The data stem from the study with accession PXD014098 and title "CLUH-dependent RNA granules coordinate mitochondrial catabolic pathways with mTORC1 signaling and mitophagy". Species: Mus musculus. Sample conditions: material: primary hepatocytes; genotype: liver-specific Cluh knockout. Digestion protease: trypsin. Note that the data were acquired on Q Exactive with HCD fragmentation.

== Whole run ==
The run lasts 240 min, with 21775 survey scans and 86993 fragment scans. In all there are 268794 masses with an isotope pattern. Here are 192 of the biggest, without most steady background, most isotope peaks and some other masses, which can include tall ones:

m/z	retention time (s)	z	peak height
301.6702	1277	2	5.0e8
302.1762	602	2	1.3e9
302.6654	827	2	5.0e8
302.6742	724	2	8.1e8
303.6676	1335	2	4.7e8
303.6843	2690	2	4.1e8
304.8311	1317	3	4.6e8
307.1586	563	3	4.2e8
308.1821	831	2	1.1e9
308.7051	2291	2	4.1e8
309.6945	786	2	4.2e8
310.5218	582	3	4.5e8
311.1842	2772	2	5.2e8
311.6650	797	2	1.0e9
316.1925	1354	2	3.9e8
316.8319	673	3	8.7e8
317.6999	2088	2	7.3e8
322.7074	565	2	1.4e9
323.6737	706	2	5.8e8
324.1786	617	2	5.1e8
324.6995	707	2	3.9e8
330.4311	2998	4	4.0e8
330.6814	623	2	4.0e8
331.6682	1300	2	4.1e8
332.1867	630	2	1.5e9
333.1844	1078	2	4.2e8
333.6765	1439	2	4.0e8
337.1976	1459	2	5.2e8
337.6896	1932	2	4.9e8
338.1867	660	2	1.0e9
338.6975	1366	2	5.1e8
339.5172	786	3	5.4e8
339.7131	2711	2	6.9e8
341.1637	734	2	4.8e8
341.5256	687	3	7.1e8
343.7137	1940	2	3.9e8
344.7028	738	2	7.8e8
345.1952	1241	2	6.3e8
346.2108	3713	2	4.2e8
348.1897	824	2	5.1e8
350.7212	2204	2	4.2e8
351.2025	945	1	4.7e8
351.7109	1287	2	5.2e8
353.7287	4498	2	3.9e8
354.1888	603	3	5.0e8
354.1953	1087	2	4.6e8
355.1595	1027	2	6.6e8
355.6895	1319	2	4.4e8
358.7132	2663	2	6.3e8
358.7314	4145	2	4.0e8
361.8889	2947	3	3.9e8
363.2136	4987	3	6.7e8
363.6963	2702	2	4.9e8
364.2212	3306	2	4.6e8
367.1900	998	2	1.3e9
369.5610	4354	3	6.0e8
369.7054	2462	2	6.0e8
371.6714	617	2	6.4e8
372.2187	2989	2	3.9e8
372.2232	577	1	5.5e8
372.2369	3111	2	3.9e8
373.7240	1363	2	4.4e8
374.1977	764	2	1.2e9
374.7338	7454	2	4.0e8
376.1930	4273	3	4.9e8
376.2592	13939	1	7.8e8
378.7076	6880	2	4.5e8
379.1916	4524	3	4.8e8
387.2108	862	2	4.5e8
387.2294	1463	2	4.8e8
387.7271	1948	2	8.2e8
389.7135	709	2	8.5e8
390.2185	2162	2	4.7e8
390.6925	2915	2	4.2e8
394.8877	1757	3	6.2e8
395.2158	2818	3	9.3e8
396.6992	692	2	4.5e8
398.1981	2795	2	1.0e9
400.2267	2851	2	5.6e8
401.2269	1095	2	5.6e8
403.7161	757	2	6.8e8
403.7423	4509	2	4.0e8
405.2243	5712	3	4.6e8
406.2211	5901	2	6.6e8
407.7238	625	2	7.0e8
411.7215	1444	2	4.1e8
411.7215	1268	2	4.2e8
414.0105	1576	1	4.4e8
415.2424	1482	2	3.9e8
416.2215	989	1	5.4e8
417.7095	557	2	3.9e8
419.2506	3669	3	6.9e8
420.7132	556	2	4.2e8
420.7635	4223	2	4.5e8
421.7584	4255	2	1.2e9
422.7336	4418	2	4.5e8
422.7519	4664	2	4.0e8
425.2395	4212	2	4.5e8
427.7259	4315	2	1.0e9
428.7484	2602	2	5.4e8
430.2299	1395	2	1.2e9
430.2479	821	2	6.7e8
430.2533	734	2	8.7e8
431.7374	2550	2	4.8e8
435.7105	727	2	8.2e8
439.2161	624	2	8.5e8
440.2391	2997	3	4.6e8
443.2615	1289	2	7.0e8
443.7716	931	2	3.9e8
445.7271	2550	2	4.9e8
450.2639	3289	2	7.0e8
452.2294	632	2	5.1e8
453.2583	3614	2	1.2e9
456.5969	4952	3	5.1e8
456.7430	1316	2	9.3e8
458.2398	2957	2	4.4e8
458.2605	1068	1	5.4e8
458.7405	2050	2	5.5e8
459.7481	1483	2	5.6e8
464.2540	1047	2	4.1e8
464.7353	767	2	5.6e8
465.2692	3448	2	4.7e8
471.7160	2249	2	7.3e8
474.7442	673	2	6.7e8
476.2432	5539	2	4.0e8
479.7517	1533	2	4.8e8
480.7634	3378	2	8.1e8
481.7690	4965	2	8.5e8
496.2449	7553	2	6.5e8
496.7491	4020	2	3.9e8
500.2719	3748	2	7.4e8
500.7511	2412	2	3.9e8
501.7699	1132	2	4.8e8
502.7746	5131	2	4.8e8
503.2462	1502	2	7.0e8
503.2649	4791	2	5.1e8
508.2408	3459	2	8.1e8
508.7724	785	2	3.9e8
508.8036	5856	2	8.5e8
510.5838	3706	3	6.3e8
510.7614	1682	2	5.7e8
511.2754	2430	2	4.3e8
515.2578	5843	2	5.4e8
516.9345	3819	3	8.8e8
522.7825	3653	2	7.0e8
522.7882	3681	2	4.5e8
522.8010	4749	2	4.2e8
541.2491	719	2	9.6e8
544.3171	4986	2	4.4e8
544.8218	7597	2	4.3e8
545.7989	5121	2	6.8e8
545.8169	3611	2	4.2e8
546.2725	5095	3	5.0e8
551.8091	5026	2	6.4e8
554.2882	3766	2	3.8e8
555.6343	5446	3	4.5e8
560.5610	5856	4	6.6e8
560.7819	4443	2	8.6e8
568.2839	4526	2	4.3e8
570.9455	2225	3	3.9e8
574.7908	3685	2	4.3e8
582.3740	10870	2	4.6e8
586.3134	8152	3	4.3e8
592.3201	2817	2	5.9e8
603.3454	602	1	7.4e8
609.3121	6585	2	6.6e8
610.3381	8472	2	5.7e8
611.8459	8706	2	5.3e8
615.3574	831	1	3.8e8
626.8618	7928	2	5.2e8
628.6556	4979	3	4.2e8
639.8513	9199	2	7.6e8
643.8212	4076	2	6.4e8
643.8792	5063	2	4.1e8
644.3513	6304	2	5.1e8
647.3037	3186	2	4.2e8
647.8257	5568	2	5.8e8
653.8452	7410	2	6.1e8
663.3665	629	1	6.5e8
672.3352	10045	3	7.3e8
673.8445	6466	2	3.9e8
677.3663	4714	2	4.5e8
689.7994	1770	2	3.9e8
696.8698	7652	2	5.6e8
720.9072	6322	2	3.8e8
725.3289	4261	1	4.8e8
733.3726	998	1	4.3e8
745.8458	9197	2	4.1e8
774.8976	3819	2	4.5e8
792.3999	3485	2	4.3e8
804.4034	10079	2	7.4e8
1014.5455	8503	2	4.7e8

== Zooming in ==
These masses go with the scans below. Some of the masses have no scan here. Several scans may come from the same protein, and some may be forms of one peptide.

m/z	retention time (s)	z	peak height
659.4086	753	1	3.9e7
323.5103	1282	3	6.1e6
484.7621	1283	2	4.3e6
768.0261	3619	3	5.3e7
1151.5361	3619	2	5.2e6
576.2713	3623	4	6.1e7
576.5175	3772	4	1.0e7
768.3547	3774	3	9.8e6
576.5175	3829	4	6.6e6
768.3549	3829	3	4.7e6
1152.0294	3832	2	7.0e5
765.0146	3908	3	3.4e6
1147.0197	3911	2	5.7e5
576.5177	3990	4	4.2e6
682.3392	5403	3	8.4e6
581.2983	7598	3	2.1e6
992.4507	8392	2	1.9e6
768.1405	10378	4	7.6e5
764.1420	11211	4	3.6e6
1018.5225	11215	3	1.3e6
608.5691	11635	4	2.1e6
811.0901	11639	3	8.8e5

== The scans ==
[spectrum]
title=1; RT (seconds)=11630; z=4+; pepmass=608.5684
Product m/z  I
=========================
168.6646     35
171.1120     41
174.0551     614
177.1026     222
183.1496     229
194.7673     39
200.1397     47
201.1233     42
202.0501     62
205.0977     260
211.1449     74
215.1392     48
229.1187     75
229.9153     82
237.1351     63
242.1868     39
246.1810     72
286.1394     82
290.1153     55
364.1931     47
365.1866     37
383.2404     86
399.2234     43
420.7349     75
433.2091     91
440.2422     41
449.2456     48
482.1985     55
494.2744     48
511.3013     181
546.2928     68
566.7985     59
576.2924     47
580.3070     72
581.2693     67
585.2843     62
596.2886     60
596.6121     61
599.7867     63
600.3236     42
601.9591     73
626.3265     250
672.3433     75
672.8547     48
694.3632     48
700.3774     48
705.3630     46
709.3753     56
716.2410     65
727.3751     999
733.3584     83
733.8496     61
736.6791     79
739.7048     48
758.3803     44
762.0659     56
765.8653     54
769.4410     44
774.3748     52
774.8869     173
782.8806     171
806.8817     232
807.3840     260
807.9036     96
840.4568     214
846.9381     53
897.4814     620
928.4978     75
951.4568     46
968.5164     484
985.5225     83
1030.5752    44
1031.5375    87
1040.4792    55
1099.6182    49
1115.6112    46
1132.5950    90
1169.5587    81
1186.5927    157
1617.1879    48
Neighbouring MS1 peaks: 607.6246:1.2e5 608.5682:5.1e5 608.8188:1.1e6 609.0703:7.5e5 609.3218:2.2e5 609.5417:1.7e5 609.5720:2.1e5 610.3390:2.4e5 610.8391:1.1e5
Proposed peptide: FGLDLKLEDTLW(+31.99)AGLTDQHVK [fairly confident, 90%]
Ions assigned: int GL 171.11 | a2 177.10 | int LD-CO 201.12 | b2 205.10 | int TL 215.14 | int LD 229.12 | int HV 237.14 | int LK 242.19 | y2 246.18 | int GLD 286.14 | int W(+31.99)A 290.12 | y6^2 364.19 | y3 383.24 | int GLDL 399.22 | y7^2 420.73 | b4 433.21 | y8-H2O^2 440.24 | y8^2 449.25 | int TDQH 482.20 | y4-NH3 494.27 | y4 511.30 | b5 546.29 | b10^2 566.80 | y10-NH3^2 585.28 | y5 626.33 | y18^3 705.36 | y6-H2O 709.38 | y6 727.38 | y13^2 758.38 | y20^3 762.07 | y7 840.46 | y8 897.48 | y9 968.52 | b9 1031.54 | b10 1132.60 | y10-NH3 1169.56 | y10 1186.59

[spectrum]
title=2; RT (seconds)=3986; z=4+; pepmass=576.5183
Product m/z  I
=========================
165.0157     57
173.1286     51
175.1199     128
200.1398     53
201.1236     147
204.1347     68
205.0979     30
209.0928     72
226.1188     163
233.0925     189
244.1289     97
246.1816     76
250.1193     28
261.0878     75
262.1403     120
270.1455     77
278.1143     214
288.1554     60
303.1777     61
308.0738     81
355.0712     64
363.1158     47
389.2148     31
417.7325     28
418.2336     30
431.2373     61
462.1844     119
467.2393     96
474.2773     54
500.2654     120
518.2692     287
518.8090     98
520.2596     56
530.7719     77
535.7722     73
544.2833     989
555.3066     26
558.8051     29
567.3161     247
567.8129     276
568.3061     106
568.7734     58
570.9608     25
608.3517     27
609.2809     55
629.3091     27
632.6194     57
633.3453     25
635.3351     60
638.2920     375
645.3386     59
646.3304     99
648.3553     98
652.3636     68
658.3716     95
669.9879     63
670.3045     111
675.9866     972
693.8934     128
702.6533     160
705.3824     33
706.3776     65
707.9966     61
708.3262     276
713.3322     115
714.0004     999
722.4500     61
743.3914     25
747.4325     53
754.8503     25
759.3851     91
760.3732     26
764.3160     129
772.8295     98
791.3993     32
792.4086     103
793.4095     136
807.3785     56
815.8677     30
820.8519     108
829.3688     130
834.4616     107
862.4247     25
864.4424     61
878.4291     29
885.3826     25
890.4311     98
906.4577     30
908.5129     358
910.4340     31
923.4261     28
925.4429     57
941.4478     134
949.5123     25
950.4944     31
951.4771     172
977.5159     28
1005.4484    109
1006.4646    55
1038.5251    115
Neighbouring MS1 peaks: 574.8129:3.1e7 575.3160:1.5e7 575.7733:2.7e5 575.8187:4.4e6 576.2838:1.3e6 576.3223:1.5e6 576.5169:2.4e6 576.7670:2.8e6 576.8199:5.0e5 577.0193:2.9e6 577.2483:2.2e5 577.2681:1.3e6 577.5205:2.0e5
Proposed peptide: YNISREDC(+57.02)DR(+0.98)YALQSQQR [doubtful, 15%]; YN(+0.98)ISREDC(+57.02)DRYALQSQQR [doubtful, 10%]; something else [leaning, 75%]
The doubt is over which residue is modified.
Ions assigned for the first candidate: y1 175.12 | a2 250.12 | b2-NH3 261.09 | b2 278.11 | y2 303.18 | y3 431.24 | y4 518.27 | y14^3 609.28 | y15^3 638.29 | y5 646.33 | y16^3 675.99 | y11^2 713.33 | y17^3 714.00 | b12-NH3^2 764.32 | b12^2 772.83 | b13-NH3^2 820.85 | b13^2 829.37

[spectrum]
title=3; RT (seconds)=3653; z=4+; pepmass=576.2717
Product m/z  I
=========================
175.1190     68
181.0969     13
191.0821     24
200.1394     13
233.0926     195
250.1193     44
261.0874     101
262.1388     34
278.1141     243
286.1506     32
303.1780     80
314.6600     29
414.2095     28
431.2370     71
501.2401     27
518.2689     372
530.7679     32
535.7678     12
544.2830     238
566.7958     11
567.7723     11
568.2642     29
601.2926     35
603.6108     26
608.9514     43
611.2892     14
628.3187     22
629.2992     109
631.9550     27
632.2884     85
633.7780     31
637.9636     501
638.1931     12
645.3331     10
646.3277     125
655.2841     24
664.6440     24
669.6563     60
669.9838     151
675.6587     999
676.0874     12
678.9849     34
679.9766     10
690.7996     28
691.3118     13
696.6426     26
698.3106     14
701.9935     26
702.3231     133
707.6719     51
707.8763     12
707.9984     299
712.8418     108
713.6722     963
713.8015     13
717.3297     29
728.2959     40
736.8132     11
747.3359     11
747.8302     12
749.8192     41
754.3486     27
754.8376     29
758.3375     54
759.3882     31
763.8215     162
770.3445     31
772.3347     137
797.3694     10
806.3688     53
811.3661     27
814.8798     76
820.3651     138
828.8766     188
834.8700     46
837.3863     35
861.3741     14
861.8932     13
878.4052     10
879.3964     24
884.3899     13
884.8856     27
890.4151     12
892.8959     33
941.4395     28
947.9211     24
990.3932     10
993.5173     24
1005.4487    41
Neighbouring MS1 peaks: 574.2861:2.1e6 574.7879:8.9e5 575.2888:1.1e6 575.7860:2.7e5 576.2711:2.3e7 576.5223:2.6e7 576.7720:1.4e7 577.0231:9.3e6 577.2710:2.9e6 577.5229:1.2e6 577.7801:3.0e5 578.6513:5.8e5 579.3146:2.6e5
Proposed peptide: YNISREDC(+57.02)DRYALQSQQR [confident, 99%]
Ions assigned: y1 175.12 | a2 250.12 | b2-NH3 261.09 | b2 278.11 | y2-NH3 286.15 | y2 303.18 | y5-H2O^2 314.66 | y3-NH3 414.21 | y3 431.24 | y4-NH3 501.24 | y4 518.27 | y9-NH3^2 566.80 | y14^3 608.95 | y5-H2O 628.32 | y5-NH3 629.30 | y15^3 637.96 | y5 646.33 | b10^2 655.28 | y16^3 675.66 | y11^2 712.84 | y17^3 713.67 | b11-NH3^2 728.30 | b11^2 736.81 | b12-NH3^2 763.82 | b12^2 772.33 | b13-NH3^2 820.37 | b13^2 828.88 | y13^2 834.87 | b7-NH3 861.37 | b7 878.41 | b14-NH3^2 884.39 | b14-NH3^2+i 884.89 | y15-NH3^2 947.92 | y8 993.52

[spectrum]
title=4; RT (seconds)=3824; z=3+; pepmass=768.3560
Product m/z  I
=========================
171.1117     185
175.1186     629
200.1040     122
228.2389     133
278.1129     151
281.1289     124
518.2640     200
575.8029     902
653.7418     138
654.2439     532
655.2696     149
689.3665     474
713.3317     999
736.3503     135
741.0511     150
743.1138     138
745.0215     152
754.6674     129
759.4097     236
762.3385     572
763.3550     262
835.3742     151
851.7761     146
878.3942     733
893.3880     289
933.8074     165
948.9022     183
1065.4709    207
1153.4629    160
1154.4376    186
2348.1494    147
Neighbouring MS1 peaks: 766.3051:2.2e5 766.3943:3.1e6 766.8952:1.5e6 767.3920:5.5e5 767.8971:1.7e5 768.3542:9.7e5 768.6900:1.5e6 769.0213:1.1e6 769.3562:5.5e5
Proposed peptide: YNISREDC(+57.02)DRYALQ(+0.98)SQQR [doubtful, 35%]; something else [leaning, 65%]
Ions assigned: y1 175.12 | b2 278.11 | y4 518.26 | y9^2 575.80 | y11^2 713.33 | precursor-H2O^3 762.34 | y13^2 835.37 | b7 878.39 | b14^2 893.39 | b9 1153.46

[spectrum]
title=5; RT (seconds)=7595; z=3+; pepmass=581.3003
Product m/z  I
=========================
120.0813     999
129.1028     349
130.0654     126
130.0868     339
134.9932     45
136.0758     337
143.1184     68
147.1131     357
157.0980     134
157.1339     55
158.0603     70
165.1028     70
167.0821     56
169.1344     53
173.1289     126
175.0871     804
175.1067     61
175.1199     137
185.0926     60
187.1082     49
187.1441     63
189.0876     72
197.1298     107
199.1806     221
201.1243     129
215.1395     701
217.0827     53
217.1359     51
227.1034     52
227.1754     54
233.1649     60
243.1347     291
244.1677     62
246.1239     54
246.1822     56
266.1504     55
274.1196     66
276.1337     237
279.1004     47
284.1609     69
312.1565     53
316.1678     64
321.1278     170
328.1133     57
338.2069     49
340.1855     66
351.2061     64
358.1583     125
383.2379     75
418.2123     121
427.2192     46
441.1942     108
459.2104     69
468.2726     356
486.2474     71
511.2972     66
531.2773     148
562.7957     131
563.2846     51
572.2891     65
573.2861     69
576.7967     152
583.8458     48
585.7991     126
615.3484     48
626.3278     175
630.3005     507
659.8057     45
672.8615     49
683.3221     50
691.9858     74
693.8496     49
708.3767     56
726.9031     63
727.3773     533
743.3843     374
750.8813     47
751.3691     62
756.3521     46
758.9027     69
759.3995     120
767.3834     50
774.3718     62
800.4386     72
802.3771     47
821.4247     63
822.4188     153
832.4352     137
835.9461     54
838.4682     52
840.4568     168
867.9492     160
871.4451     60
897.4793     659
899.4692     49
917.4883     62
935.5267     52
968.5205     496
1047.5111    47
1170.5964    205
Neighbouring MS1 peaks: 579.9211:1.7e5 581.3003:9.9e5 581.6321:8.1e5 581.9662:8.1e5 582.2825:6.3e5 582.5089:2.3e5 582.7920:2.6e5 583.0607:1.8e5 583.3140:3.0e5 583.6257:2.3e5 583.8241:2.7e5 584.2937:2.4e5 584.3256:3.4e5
Against scan 1, the neutral mass is about 689.37 Da lighter. Shared peaks include that scan's y2, y3, y4, y5, y6, y7, y8 and y9.
Proposed peptide: LEDTLW(+15.99)AGLTDQHVK [fairly confident, 90%]
Ions assigned: y1-H2O 129.10 | y1-NH3 130.09 | y1 147.11 | a2 215.14 | b2 243.13 | y2 246.18 | b3 358.16 | y3 383.24 | b4-H2O 441.19 | b4 459.21 | y4 511.30 | b5 572.29 | y10-H2O^2 576.80 | y10^2 585.80 | y5 626.33 | y6 727.38 | b6-H2O 756.35 | b6 774.37 | y7 840.46 | precursor^2 871.45 | y8 897.48 | y9 968.52 | y10 1170.60

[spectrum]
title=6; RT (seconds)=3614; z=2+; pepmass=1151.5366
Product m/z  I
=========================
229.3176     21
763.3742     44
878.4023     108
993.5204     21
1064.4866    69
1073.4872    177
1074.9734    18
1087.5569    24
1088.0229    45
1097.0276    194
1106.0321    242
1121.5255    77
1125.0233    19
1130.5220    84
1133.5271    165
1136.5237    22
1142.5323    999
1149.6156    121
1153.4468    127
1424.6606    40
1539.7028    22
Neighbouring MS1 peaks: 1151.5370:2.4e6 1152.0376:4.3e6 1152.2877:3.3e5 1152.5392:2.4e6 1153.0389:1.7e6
Proposed peptide: YNISREDC(+57.02)DRYALQSQQR [fairly confident, 90%]
Ions assigned: b6 763.37 | b7 878.40 | y8 993.52 | b17^2 1064.49 | precursor-H2O^2 1142.53 | y9 1149.62 | b9 1153.45 | y11 1424.66 | y12 1539.70

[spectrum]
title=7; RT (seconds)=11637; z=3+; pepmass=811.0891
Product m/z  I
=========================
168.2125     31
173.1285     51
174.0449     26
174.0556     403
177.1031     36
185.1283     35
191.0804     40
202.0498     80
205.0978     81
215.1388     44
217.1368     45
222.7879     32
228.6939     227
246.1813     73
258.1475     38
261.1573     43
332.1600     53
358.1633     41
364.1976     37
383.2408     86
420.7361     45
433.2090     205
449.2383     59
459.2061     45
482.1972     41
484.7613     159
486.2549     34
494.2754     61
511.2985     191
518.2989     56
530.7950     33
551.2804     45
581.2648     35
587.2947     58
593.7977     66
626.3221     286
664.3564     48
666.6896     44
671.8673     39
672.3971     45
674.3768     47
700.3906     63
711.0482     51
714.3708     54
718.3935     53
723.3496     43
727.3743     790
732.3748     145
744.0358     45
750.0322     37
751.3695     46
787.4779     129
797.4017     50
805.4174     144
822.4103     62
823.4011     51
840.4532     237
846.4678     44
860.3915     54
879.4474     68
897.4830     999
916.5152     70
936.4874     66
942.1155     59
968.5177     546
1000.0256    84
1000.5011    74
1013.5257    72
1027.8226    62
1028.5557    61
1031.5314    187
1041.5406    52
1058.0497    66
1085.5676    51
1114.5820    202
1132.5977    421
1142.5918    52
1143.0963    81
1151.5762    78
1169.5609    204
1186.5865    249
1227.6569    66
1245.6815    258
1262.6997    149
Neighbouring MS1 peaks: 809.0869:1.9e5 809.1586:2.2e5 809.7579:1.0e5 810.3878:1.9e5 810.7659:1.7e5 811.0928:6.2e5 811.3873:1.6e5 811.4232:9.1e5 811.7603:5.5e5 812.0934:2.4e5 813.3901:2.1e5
Same neutral mass as scan 1, in a different charge state and at about the same time. Recurring here: scan 1's y5, y6, y7, y7^2, y8, y8^2, y9 and y10.
Proposed peptide: FGLDLKLEDTLW(+31.99)AGLTDQHVK [fairly confident, 90%]
Ions assigned: a2 177.10 | b2 205.10 | int TL 215.14 | y2 246.18 | int LW(+31.99) 332.16 | int LED 358.16 | y3 383.24 | y7^2 420.74 | b4 433.21 | y8^2 449.24 | int LEDT 459.21 | int TDQH 482.20 | y9^2 484.76 | int KLED 486.25 | y4-NH3 494.28 | y4 511.30 | y10^2 593.80 | y5 626.32 | b6 674.38 | y6 727.37 | b12^2 732.37 | b7 787.48 | precursor-NH3^3 805.42 | y7 840.45 | y15^2 879.45 | y8 897.48 | b8 916.52 | y9 968.52 | y17^2 1000.03 | b9-H2O 1013.53 | b9 1031.53 | b10-H2O 1114.58 | b10 1132.60 | y20^2 1142.59 | b20^2 1143.10 | y10-NH3 1169.56 | y10 1186.59 | b11-H2O 1227.66 | b11 1245.68

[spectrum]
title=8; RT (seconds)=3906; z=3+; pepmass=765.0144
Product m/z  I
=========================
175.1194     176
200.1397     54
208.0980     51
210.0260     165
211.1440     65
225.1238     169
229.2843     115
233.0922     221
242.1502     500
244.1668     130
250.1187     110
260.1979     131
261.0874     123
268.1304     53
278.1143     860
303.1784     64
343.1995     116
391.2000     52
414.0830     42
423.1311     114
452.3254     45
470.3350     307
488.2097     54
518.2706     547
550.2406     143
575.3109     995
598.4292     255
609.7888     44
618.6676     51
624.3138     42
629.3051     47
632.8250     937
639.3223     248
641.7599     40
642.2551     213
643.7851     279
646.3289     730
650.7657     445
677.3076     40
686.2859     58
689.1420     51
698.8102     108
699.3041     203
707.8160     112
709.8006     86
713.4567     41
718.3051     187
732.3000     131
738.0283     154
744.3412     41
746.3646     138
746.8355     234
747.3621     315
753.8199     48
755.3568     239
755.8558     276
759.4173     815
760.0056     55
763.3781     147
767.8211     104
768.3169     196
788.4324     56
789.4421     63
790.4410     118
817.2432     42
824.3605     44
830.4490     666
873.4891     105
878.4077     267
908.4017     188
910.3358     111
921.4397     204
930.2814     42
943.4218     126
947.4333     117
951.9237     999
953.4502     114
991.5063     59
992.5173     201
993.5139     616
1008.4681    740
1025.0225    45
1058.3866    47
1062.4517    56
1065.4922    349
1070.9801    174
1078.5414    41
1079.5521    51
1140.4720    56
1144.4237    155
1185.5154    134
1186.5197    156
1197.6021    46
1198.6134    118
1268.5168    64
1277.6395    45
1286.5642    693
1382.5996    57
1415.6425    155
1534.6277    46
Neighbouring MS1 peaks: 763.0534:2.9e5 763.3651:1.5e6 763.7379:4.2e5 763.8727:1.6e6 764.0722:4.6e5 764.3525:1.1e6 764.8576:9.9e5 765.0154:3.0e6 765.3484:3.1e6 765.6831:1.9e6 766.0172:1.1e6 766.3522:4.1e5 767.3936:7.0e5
Against scan 3, the neutral mass is about 9.04 Da lighter. The peaks in common include that scan's b2, b7, y1, y2, y4, y5 and y8. Moved by the same mass, divided by the ion's charge: that scan's b10^2 to 650.77, b11^2 to 732.30, b12^2 to 767.82, b13^2 to 824.36.
Proposed peptide: YNISREDC(+47.98)DRYALQSQQR [fairly confident, 90%]
Ions assigned: y1 175.12 | int LQ 242.15 | a2 250.12 | b2-NH3 261.09 | b2 278.11 | y2 303.18 | b3 391.20 | int C(+47.98)DR 423.13 | int SRED 488.21 | y4 518.27 | y9^2 575.31 | y10-NH3^2 624.31 | y5-NH3 629.31 | y10^2 632.83 | b10-H2O^2 641.76 | b10-NH3^2 642.26 | y5 646.33 | b10^2 650.77 | b11^2 732.30 | y6 759.42 | b6 763.38 | b12^2 767.82 | b13^2 824.36 | y7 830.45 | b7 878.41 | y14^2 908.40 | y15^2 951.92 | y8 993.51 | y16^2 1008.47 | y17^2 1065.49 | b9 1144.42 | y11 1415.64 | b12 1534.63

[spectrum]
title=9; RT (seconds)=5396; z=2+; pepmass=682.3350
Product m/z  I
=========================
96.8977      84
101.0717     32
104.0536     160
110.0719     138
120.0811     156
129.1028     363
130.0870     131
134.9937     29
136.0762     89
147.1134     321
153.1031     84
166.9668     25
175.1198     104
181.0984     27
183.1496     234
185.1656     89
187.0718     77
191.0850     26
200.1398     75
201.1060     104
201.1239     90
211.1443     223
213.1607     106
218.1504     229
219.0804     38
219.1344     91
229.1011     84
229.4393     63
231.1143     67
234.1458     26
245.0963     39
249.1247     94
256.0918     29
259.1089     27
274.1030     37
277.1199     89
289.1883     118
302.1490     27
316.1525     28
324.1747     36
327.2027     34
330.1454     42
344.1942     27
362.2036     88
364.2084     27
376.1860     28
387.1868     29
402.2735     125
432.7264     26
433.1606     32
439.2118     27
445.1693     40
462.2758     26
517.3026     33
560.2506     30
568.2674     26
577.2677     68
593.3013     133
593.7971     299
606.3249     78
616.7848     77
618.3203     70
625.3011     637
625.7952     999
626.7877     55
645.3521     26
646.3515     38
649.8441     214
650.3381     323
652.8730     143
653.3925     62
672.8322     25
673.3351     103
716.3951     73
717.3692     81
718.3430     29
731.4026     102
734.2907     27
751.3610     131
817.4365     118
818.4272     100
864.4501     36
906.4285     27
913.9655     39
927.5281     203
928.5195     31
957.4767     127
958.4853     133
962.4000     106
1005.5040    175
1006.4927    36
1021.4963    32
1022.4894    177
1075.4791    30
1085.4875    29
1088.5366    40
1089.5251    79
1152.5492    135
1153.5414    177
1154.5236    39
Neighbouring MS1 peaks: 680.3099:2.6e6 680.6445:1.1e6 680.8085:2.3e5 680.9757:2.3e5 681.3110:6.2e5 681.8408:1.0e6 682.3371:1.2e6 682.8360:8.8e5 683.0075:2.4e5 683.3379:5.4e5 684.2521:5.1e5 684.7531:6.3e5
Proposed peptide: LPMGM(+15.99)TAEN(+0.98)LAAK [fairly confident, 95%]
Ions assigned: M immonium 104.05 | y1-H2O 129.10 | y1-NH3 130.09 | y1 147.11 | a2 183.15 | y2-H2O 200.14 | y2-NH3 201.12 | b2 211.14 | y2 218.15 | y3 289.19 | b3-H2O 324.17 | y4 402.27 | int PMGM(+15.99) 433.16 | y5 517.30 | y11-H2O^2 568.27 | y11^2 577.27 | y12-CH4SO^2 593.80 | y12-H2O^2 616.78 | y12^2 625.80 | y6 646.35 | precursor-CH4SO^2 650.34 | precursor-H2O^2 673.34 | y8 818.43 | y10-CH4SO 958.49 | b9 962.40 | y10 1022.49 | b10 1075.48 | y11-CH4SO 1089.53 | y11 1153.54

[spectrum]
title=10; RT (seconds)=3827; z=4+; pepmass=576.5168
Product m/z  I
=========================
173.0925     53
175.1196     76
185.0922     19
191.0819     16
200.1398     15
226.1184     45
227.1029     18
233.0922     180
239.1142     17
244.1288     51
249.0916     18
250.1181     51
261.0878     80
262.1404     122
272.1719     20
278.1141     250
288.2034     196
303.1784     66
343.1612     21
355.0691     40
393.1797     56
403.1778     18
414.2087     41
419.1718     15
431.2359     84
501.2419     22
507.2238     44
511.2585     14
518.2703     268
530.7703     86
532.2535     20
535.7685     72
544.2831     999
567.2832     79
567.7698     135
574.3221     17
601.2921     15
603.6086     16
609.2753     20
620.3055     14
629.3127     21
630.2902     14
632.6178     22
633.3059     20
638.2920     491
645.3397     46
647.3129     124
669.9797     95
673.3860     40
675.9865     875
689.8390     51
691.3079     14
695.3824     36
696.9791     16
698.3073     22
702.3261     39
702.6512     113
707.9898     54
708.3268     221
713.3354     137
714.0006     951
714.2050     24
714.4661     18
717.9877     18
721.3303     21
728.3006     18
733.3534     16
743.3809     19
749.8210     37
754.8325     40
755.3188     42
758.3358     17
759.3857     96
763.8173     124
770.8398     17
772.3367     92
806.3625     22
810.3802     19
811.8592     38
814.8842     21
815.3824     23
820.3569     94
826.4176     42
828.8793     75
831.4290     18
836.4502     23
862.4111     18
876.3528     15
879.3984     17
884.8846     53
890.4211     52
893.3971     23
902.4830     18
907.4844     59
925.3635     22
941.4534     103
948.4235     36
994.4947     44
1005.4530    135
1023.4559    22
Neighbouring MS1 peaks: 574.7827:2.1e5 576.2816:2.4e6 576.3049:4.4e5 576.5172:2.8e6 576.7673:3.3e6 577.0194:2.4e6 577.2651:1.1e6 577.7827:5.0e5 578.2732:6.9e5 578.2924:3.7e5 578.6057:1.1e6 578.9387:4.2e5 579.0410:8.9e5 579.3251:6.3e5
Compared with scan 3, this peptide measures about 0.98 Da heavier. Shared peaks include that scan's b2, b12^2, b13^2, y1, y2, y3 and y4. Moved by the same mass, divided by the ion's charge: that scan's y5 to 647.31, y8 to 994.49, y11^2 to 713.34, y14^3 to 609.28, y15^3 to 638.29.
Proposed peptide: YNISREDC(+57.02)DRYALQ(+0.98)SQQR [confident, 99%]
Ions assigned: y1 175.12 | a2 250.12 | b2-NH3 261.09 | b2 278.11 | y2 303.18 | y3-NH3 414.21 | y3 431.24 | y4-NH3 501.24 | y4 518.27 | y9-NH3^2 567.28 | y14^3 609.28 | y5-NH3 630.29 | y15^3 638.29 | y5 647.31 | y16^3 675.99 | y11^2 713.34 | y17^3 714.00 | b11-NH3^2 728.30 | y6-NH3 743.38 | b12-NH3^2 763.82 | y12^2 770.84 | b12^2 772.34 | b13-NH3^2 820.36 | b13^2 828.88 | y7 831.43 | b14-NH3^2 884.88 | b14^2 893.40 | y15-NH3^2 948.42 | y8 994.49

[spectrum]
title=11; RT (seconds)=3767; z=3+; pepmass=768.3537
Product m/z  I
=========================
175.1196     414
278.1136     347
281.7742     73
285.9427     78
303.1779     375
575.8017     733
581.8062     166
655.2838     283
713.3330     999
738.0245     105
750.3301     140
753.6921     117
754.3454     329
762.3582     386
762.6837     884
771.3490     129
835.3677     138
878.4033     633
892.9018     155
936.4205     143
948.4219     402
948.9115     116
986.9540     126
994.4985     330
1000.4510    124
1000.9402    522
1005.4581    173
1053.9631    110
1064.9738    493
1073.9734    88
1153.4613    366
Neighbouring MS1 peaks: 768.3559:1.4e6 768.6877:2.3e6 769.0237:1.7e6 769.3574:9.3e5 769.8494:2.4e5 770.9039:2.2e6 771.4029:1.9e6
Same neutral mass as scan 10, at another charge. A modification may sit on another residue here, which would move the fragments between the two sites. Shared peaks include that scan's b2, y1, y2, y8 and y11^2.
Proposed peptide: YNISREDC(+57.02)DRYALQSQ(+0.98)QR [leaning, 65%]; YNISREDC(+57.02)DRYALQSQQ(+0.98)R [doubtful, 35%]
The doubt is over which residue is modified.
Ions assigned for the first candidate: y1 175.12 | b2 278.11 | y2 303.18 | y9^2 575.80 | b10^2 655.28 | y11^2 713.33 | precursor-H2O^3 762.36 | precursor-NH3^3 762.68 | y13^2 835.37 | b7 878.40 | b14^2 892.90 | b15^2 936.42 | y15-NH3^2 948.42 | y8 994.50 | b16^2 1000.94 | b17^2 1064.97 | b9 1153.46

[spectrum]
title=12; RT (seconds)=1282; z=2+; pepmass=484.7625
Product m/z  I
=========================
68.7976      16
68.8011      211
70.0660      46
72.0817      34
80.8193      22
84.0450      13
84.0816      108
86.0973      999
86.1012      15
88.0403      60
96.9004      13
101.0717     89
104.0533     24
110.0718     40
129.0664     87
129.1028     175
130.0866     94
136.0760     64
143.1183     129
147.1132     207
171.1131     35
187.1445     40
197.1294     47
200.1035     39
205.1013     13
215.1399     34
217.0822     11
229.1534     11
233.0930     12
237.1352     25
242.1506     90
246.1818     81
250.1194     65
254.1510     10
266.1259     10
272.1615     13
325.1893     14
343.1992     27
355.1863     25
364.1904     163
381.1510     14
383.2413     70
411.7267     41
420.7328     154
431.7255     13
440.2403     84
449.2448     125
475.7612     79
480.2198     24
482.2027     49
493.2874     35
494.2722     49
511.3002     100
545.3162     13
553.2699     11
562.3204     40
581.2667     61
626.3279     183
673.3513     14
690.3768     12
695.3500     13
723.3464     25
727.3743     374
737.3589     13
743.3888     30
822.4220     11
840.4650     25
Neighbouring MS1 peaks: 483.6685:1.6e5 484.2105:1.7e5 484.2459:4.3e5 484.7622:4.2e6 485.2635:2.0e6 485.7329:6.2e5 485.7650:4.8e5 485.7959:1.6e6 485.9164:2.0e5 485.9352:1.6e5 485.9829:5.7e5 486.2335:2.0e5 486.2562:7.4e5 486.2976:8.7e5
Compared with scan 5, the neutral mass is about 773.37 Da lighter. The peaks in common include that scan's y1, y2, y3, y4, y5, y6 and y7.
Proposed peptide: AGLTDQHVK [confident, 99%]
Ions assigned: V immonium 72.08 | Q-NH3 immonium 84.05 | K-NH3 immonium 84.08 | L/I immonium 86.10 | D immonium 88.04 | a2 101.07 | H immonium 110.07 | b2 129.07 | y1-H2O 129.10 | y1-NH3 130.09 | int GL-CO 143.12 | y1 147.11 | int GL 171.11 | int LT-CO 187.14 | int LT-H2O 197.13 | int LT 215.14 | int TD 217.08 | y2-NH3 229.15 | int HV 237.14 | b3 242.15 | y2 246.18 | int GLT-H2O 254.15 | int QH 266.13 | int GLT 272.16 | b4-H2O 325.19 | b4 343.20 | y6-H2O^2 355.19 | y6^2 364.19 | int DQH 381.15 | y3 383.24 | y7-H2O^2 411.73 | y7^2 420.73 | y8-H2O^2 440.24 | y8^2 449.24 | precursor-H2O^2 475.76 | int DQHV 480.22 | int TDQH 482.20 | y4-H2O 493.29 | y4-NH3 494.27 | y4 511.30 | y5 626.33 | a7 695.35 | b7 723.35 | y6 727.37 | y7 840.47

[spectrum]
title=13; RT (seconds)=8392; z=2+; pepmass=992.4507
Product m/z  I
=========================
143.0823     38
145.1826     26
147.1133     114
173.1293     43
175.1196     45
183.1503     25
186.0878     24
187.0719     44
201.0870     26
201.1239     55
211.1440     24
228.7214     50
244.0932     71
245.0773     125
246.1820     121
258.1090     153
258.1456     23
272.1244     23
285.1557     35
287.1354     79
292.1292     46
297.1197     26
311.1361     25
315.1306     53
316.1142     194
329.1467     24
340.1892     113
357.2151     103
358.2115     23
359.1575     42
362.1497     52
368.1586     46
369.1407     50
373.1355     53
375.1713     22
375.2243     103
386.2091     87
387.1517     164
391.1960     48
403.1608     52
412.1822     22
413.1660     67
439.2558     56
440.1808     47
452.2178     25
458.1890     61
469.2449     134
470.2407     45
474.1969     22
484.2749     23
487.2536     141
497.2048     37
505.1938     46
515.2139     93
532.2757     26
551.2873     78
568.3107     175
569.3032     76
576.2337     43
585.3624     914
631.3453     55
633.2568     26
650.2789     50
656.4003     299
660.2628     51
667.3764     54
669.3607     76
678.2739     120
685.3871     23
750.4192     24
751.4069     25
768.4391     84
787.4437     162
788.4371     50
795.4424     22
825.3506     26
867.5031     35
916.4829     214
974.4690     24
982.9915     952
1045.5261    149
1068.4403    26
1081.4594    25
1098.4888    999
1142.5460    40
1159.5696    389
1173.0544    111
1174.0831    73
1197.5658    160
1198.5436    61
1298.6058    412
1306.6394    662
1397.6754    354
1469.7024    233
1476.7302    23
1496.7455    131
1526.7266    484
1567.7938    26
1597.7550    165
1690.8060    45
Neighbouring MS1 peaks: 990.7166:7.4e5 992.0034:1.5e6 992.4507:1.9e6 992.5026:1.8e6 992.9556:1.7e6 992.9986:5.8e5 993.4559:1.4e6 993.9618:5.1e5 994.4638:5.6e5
Proposed peptide: AAN(+0.98)EAGYFNEEMAPIEVK [confident, 98%]
Ions assigned: b2 143.08 | y1 147.11 | int PI-CO 183.15 | int AN(+0.98) 187.07 | int EA 201.09 | int PI 211.14 | int NE 244.09 | int N(+0.98)E 245.08 | y2 246.18 | b3 258.11 | int AGY 292.13 | int AN(+0.98)E 316.11 | int PIE 340.19 | y3-H2O 357.22 | a4 359.16 | int GYF 368.16 | b4-H2O 369.14 | int NEE 373.14 | y3 375.22 | b4 387.15 | int PIEV 439.26 | b5-H2O 440.18 | b5 458.19 | b6-H2O 497.20 | b6 515.21 | y5 585.36 | a7 650.28 | y6 656.40 | b7-H2O 660.26 | b7 678.27 | y7 787.44 | b8 825.35 | y8 916.48 | y9 1045.53 | y10-NH3 1142.55 | y10 1159.57 | y11 1306.64 | y12 1469.70 | y13 1526.73 | y14 1597.76

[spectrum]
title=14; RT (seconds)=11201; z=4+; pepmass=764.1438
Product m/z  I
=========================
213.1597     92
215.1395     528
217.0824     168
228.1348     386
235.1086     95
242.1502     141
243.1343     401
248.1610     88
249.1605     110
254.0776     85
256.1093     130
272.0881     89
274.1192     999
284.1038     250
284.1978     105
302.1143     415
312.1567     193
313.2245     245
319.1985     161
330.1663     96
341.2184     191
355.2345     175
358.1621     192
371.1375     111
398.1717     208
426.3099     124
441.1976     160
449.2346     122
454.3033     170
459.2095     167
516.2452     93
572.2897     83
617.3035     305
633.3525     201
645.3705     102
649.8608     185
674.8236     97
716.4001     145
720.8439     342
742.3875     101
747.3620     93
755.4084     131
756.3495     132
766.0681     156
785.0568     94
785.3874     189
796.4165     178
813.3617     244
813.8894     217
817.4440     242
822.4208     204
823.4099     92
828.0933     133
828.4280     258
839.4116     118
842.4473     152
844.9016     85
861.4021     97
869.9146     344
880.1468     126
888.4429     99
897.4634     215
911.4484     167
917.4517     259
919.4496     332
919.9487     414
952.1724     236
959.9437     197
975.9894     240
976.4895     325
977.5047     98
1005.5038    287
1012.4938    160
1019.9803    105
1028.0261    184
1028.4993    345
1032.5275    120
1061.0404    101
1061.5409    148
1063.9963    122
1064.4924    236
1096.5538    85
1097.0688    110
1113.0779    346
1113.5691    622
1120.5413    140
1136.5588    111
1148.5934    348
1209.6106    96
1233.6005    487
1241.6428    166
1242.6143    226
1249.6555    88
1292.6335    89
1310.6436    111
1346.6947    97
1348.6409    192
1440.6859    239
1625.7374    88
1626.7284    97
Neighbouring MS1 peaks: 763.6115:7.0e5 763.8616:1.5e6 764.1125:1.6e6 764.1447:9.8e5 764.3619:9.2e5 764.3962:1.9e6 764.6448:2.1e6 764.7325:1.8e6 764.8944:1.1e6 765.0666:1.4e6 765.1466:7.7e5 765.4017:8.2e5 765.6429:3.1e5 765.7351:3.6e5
Compared with scan 5, this peptide measures about 1311.67 Da heavier. Shared peaks include scan 5's b2, b3, b4 and b5. Moved by the same mass, divided by the ion's charge: that scan's y10^2 to 1241.64 (y23^2 here).
Proposed peptide: LEDTLWAGLTDQHVKLPMGMTAENLAAK [confident, 99%]
Ions assigned: a2 215.14 | int AGL 242.15 | b2 243.13 | a3 330.17 | b3 358.16 | b4-H2O 441.20 | b4 459.21 | int DTLW 516.25 | b5 572.29 | y12^2 617.30 | y7 716.40 | y21^3 742.39 | y22^3 766.07 | y8 817.44 | y23^3 828.09 | y23^3+i 828.43 | y18^2 977.50 | y10 1005.50 | y19^2 1028.03 | y21^2 1113.08 | y11 1136.56 | y22^2 1148.59 | y12 1233.60 | y23^2 1241.64 | y13 1346.69
Another precursor seems to contribute: VAGLLVLNYSNDYNHWLATK, charge 3, m/z 764.40; its peaks: b3 228.13 | y2 248.16 | y3 319.20 | b4 341.22 | b5 454.30 | y8 1032.53 | y11 1348.64 | y13 1625.74

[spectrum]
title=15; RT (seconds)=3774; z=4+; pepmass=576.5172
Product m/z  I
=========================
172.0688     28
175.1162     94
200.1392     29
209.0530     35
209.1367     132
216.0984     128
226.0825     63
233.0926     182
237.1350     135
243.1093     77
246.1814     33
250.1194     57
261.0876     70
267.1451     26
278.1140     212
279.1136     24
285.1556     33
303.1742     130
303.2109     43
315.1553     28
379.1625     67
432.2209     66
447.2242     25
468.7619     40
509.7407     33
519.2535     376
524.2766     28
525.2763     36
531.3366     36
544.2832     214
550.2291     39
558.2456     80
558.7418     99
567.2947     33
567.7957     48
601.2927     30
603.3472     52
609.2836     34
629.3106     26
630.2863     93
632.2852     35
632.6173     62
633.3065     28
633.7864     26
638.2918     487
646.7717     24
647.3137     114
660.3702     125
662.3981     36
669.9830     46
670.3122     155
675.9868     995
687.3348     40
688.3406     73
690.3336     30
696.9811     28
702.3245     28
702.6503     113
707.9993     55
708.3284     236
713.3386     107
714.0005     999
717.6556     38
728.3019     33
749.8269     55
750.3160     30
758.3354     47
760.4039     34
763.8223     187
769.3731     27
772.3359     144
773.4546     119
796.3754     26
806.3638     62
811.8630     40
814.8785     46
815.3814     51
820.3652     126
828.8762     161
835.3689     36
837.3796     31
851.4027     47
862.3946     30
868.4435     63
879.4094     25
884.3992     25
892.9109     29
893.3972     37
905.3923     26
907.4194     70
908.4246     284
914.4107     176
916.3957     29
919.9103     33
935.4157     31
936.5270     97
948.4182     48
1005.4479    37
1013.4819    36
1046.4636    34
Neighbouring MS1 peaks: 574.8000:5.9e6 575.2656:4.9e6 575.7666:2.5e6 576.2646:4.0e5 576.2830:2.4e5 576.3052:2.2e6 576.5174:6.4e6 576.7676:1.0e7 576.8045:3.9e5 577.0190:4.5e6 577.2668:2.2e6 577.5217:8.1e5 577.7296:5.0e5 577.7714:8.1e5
Same precursor as scan 10. A modification may sit on another residue here, which would move the fragments between the two sites. The peaks in common include that scan's y1, y2, y5, y11^2, y14^3, y15^3, y16^3 and y17^3.
Proposed peptide: YNISREDC(+57.02)DRYALQSQ(+0.98)QR [leaning, 75%]; YNISREDC(+57.02)DRYALQSQQ(+0.98)R [doubtful, 25%]
The doubt is over which residue is modified.
Ions assigned for the first candidate: y1 175.12 | int QS 216.10 | a2 250.12 | b2-NH3 261.09 | b2 278.11 | y2 303.17 | y5-H2O^2 315.16 | y3 432.22 | y4 519.25 | y9-NH3^2 567.29 | y14^3 609.28 | y5-NH3 630.29 | y15^3 638.29 | b10-NH3^2 646.77 | y5 647.31 | y16^3 675.99 | y11^2 713.34 | y17^3 714.00 | b11-NH3^2 728.30 | y6 760.40 | b12-NH3^2 763.82 | b12^2 772.34 | b13-NH3^2 820.37 | b13^2 828.88 | y13^2 835.37 | b14-NH3^2 884.40 | b14^2 892.91 | y15-NH3^2 948.42 | y16^2 1013.48

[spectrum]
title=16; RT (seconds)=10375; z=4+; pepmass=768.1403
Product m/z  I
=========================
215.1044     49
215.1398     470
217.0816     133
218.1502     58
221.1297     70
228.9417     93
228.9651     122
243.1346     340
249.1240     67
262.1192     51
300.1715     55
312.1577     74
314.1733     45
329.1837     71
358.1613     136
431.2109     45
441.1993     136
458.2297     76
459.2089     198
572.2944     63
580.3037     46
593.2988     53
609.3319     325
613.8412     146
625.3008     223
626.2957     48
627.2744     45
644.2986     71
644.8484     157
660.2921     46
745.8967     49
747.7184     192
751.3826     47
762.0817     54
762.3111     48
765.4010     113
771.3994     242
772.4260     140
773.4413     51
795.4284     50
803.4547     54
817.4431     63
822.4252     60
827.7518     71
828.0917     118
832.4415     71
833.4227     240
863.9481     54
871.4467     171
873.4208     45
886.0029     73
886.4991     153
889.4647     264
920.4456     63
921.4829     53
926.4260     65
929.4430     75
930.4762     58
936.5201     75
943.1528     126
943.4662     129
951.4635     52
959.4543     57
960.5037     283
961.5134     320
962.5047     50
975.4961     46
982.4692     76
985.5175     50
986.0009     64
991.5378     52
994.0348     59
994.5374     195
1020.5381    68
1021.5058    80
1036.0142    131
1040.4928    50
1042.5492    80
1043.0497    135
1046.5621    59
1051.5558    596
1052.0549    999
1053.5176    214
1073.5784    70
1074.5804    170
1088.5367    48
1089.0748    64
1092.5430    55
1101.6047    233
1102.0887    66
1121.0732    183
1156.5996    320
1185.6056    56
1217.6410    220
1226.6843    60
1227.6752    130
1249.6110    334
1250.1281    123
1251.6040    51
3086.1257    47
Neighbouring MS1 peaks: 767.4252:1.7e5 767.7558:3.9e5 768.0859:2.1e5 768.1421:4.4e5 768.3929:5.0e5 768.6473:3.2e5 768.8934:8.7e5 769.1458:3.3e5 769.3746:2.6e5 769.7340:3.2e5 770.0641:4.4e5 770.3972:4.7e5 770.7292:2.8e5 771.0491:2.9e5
Against scan 14, the neutral mass is about 15.99 Da heavier. Recurring here: scan 14's b2, b3, b4, b5 and y8. Shifted by that mass, divided by the ion's charge: scan 14's y10 to 1021.51, y12 to 1249.61, y12^2 to 625.30, y19^2 to 1036.01, y21^2 to 1121.07.
Proposed peptide: LEDTLWAGLTDQHVKLPMGM(+15.99)TAENLAAK [leaning, 75%]; LEDTLWAGLTDQHVKLPM(+15.99)GMTAENLAAK [doubtful, 20%]
The doubt is over which residue is modified.
Ions assigned for the first candidate: a2 215.14 | y2 218.15 | b2 243.13 | y6-H2O^2 314.17 | b3 358.16 | a4 431.21 | b4-H2O 441.20 | b4 459.21 | b5 572.29 | y12-CH4SO^2 593.30 | y12^2 625.30 | y14^2 745.90 | y21^3 747.72 | y22^3 771.40 | y15^2 795.43 | y8 817.44 | y23^3 833.42 | y16^2 863.95 | y26^3 943.15 | b26^3 951.46 | y10 1021.51 | y19^2 1036.01 | b19^2 1053.52 | y11-CH4SO 1088.54 | y21-CH4SO^2 1089.07 | y20^2 1092.54 | y21^2 1121.07 | y22^2 1156.60 | y12 1249.61

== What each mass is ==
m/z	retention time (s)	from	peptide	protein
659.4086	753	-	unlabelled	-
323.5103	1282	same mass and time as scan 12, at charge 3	AGLTDQHVK	Acaa2
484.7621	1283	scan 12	AGLTDQHVK	Acaa2
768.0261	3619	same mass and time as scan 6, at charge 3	YNISREDC(+57.02)DRYALQSQQR	Acaa2
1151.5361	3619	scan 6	YNISREDC(+57.02)DRYALQSQQR	Acaa2
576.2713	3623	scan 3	YNISREDC(+57.02)DRYALQSQQR	Acaa2
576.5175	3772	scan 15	YNISREDC(+57.02)DRYALQSQ(+0.98)QR (site uncertain)	Acaa2
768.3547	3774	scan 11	YNISREDC(+57.02)DRYALQSQ(+0.98)QR (site uncertain)	Acaa2
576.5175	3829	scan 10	YNISREDC(+57.02)DRYALQ(+0.98)SQQR	Acaa2
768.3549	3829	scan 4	YNISREDC(+57.02)DRYALQ(+0.98)SQQR (only a guess)	Acaa2, if the peptide is right
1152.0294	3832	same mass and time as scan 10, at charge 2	YNISREDC(+57.02)DRYALQ(+0.98)SQQR	Acaa2
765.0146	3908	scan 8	YNISREDC(+47.98)DRYALQSQQR	Acaa2
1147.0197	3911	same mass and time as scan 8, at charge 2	YNISREDC(+47.98)DRYALQSQQR	Acaa2
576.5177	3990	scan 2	YNISREDC(+57.02)DR(+0.98)YALQSQQR (only a guess)	Acaa2, if the peptide is right
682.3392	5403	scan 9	LPMGM(+15.99)TAEN(+0.98)LAAK	Acaa2
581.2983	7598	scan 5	LEDTLW(+15.99)AGLTDQHVK	Acaa2
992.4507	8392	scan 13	AAN(+0.98)EAGYFNEEMAPIEVK	Acaa2
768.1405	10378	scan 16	LEDTLWAGLTDQHVKLPMGM(+15.99)TAENLAAK (site uncertain)	Acaa2
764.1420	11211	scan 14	LEDTLWAGLTDQHVKLPMGMTAENLAAK	Acaa2
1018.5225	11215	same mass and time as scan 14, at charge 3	LEDTLWAGLTDQHVKLPMGMTAENLAAK	Acaa2
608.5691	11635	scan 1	FGLDLKLEDTLW(+31.99)AGLTDQHVK	Acaa2
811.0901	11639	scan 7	FGLDLKLEDTLW(+31.99)AGLTDQHVK	Acaa2

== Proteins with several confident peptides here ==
- Scans 1, 3, 5, 6, 7, 8, 9, 10, 11, 12, 13, 14, 15 and 16: 7 peptides of 3-ketoacyl-CoA thiolase, mitochondrial (Acaa2, Q8BWT1). These scans cover residues 138-189 and 192-209 of its 397 residues. Scans 2 and 4 may belong here too.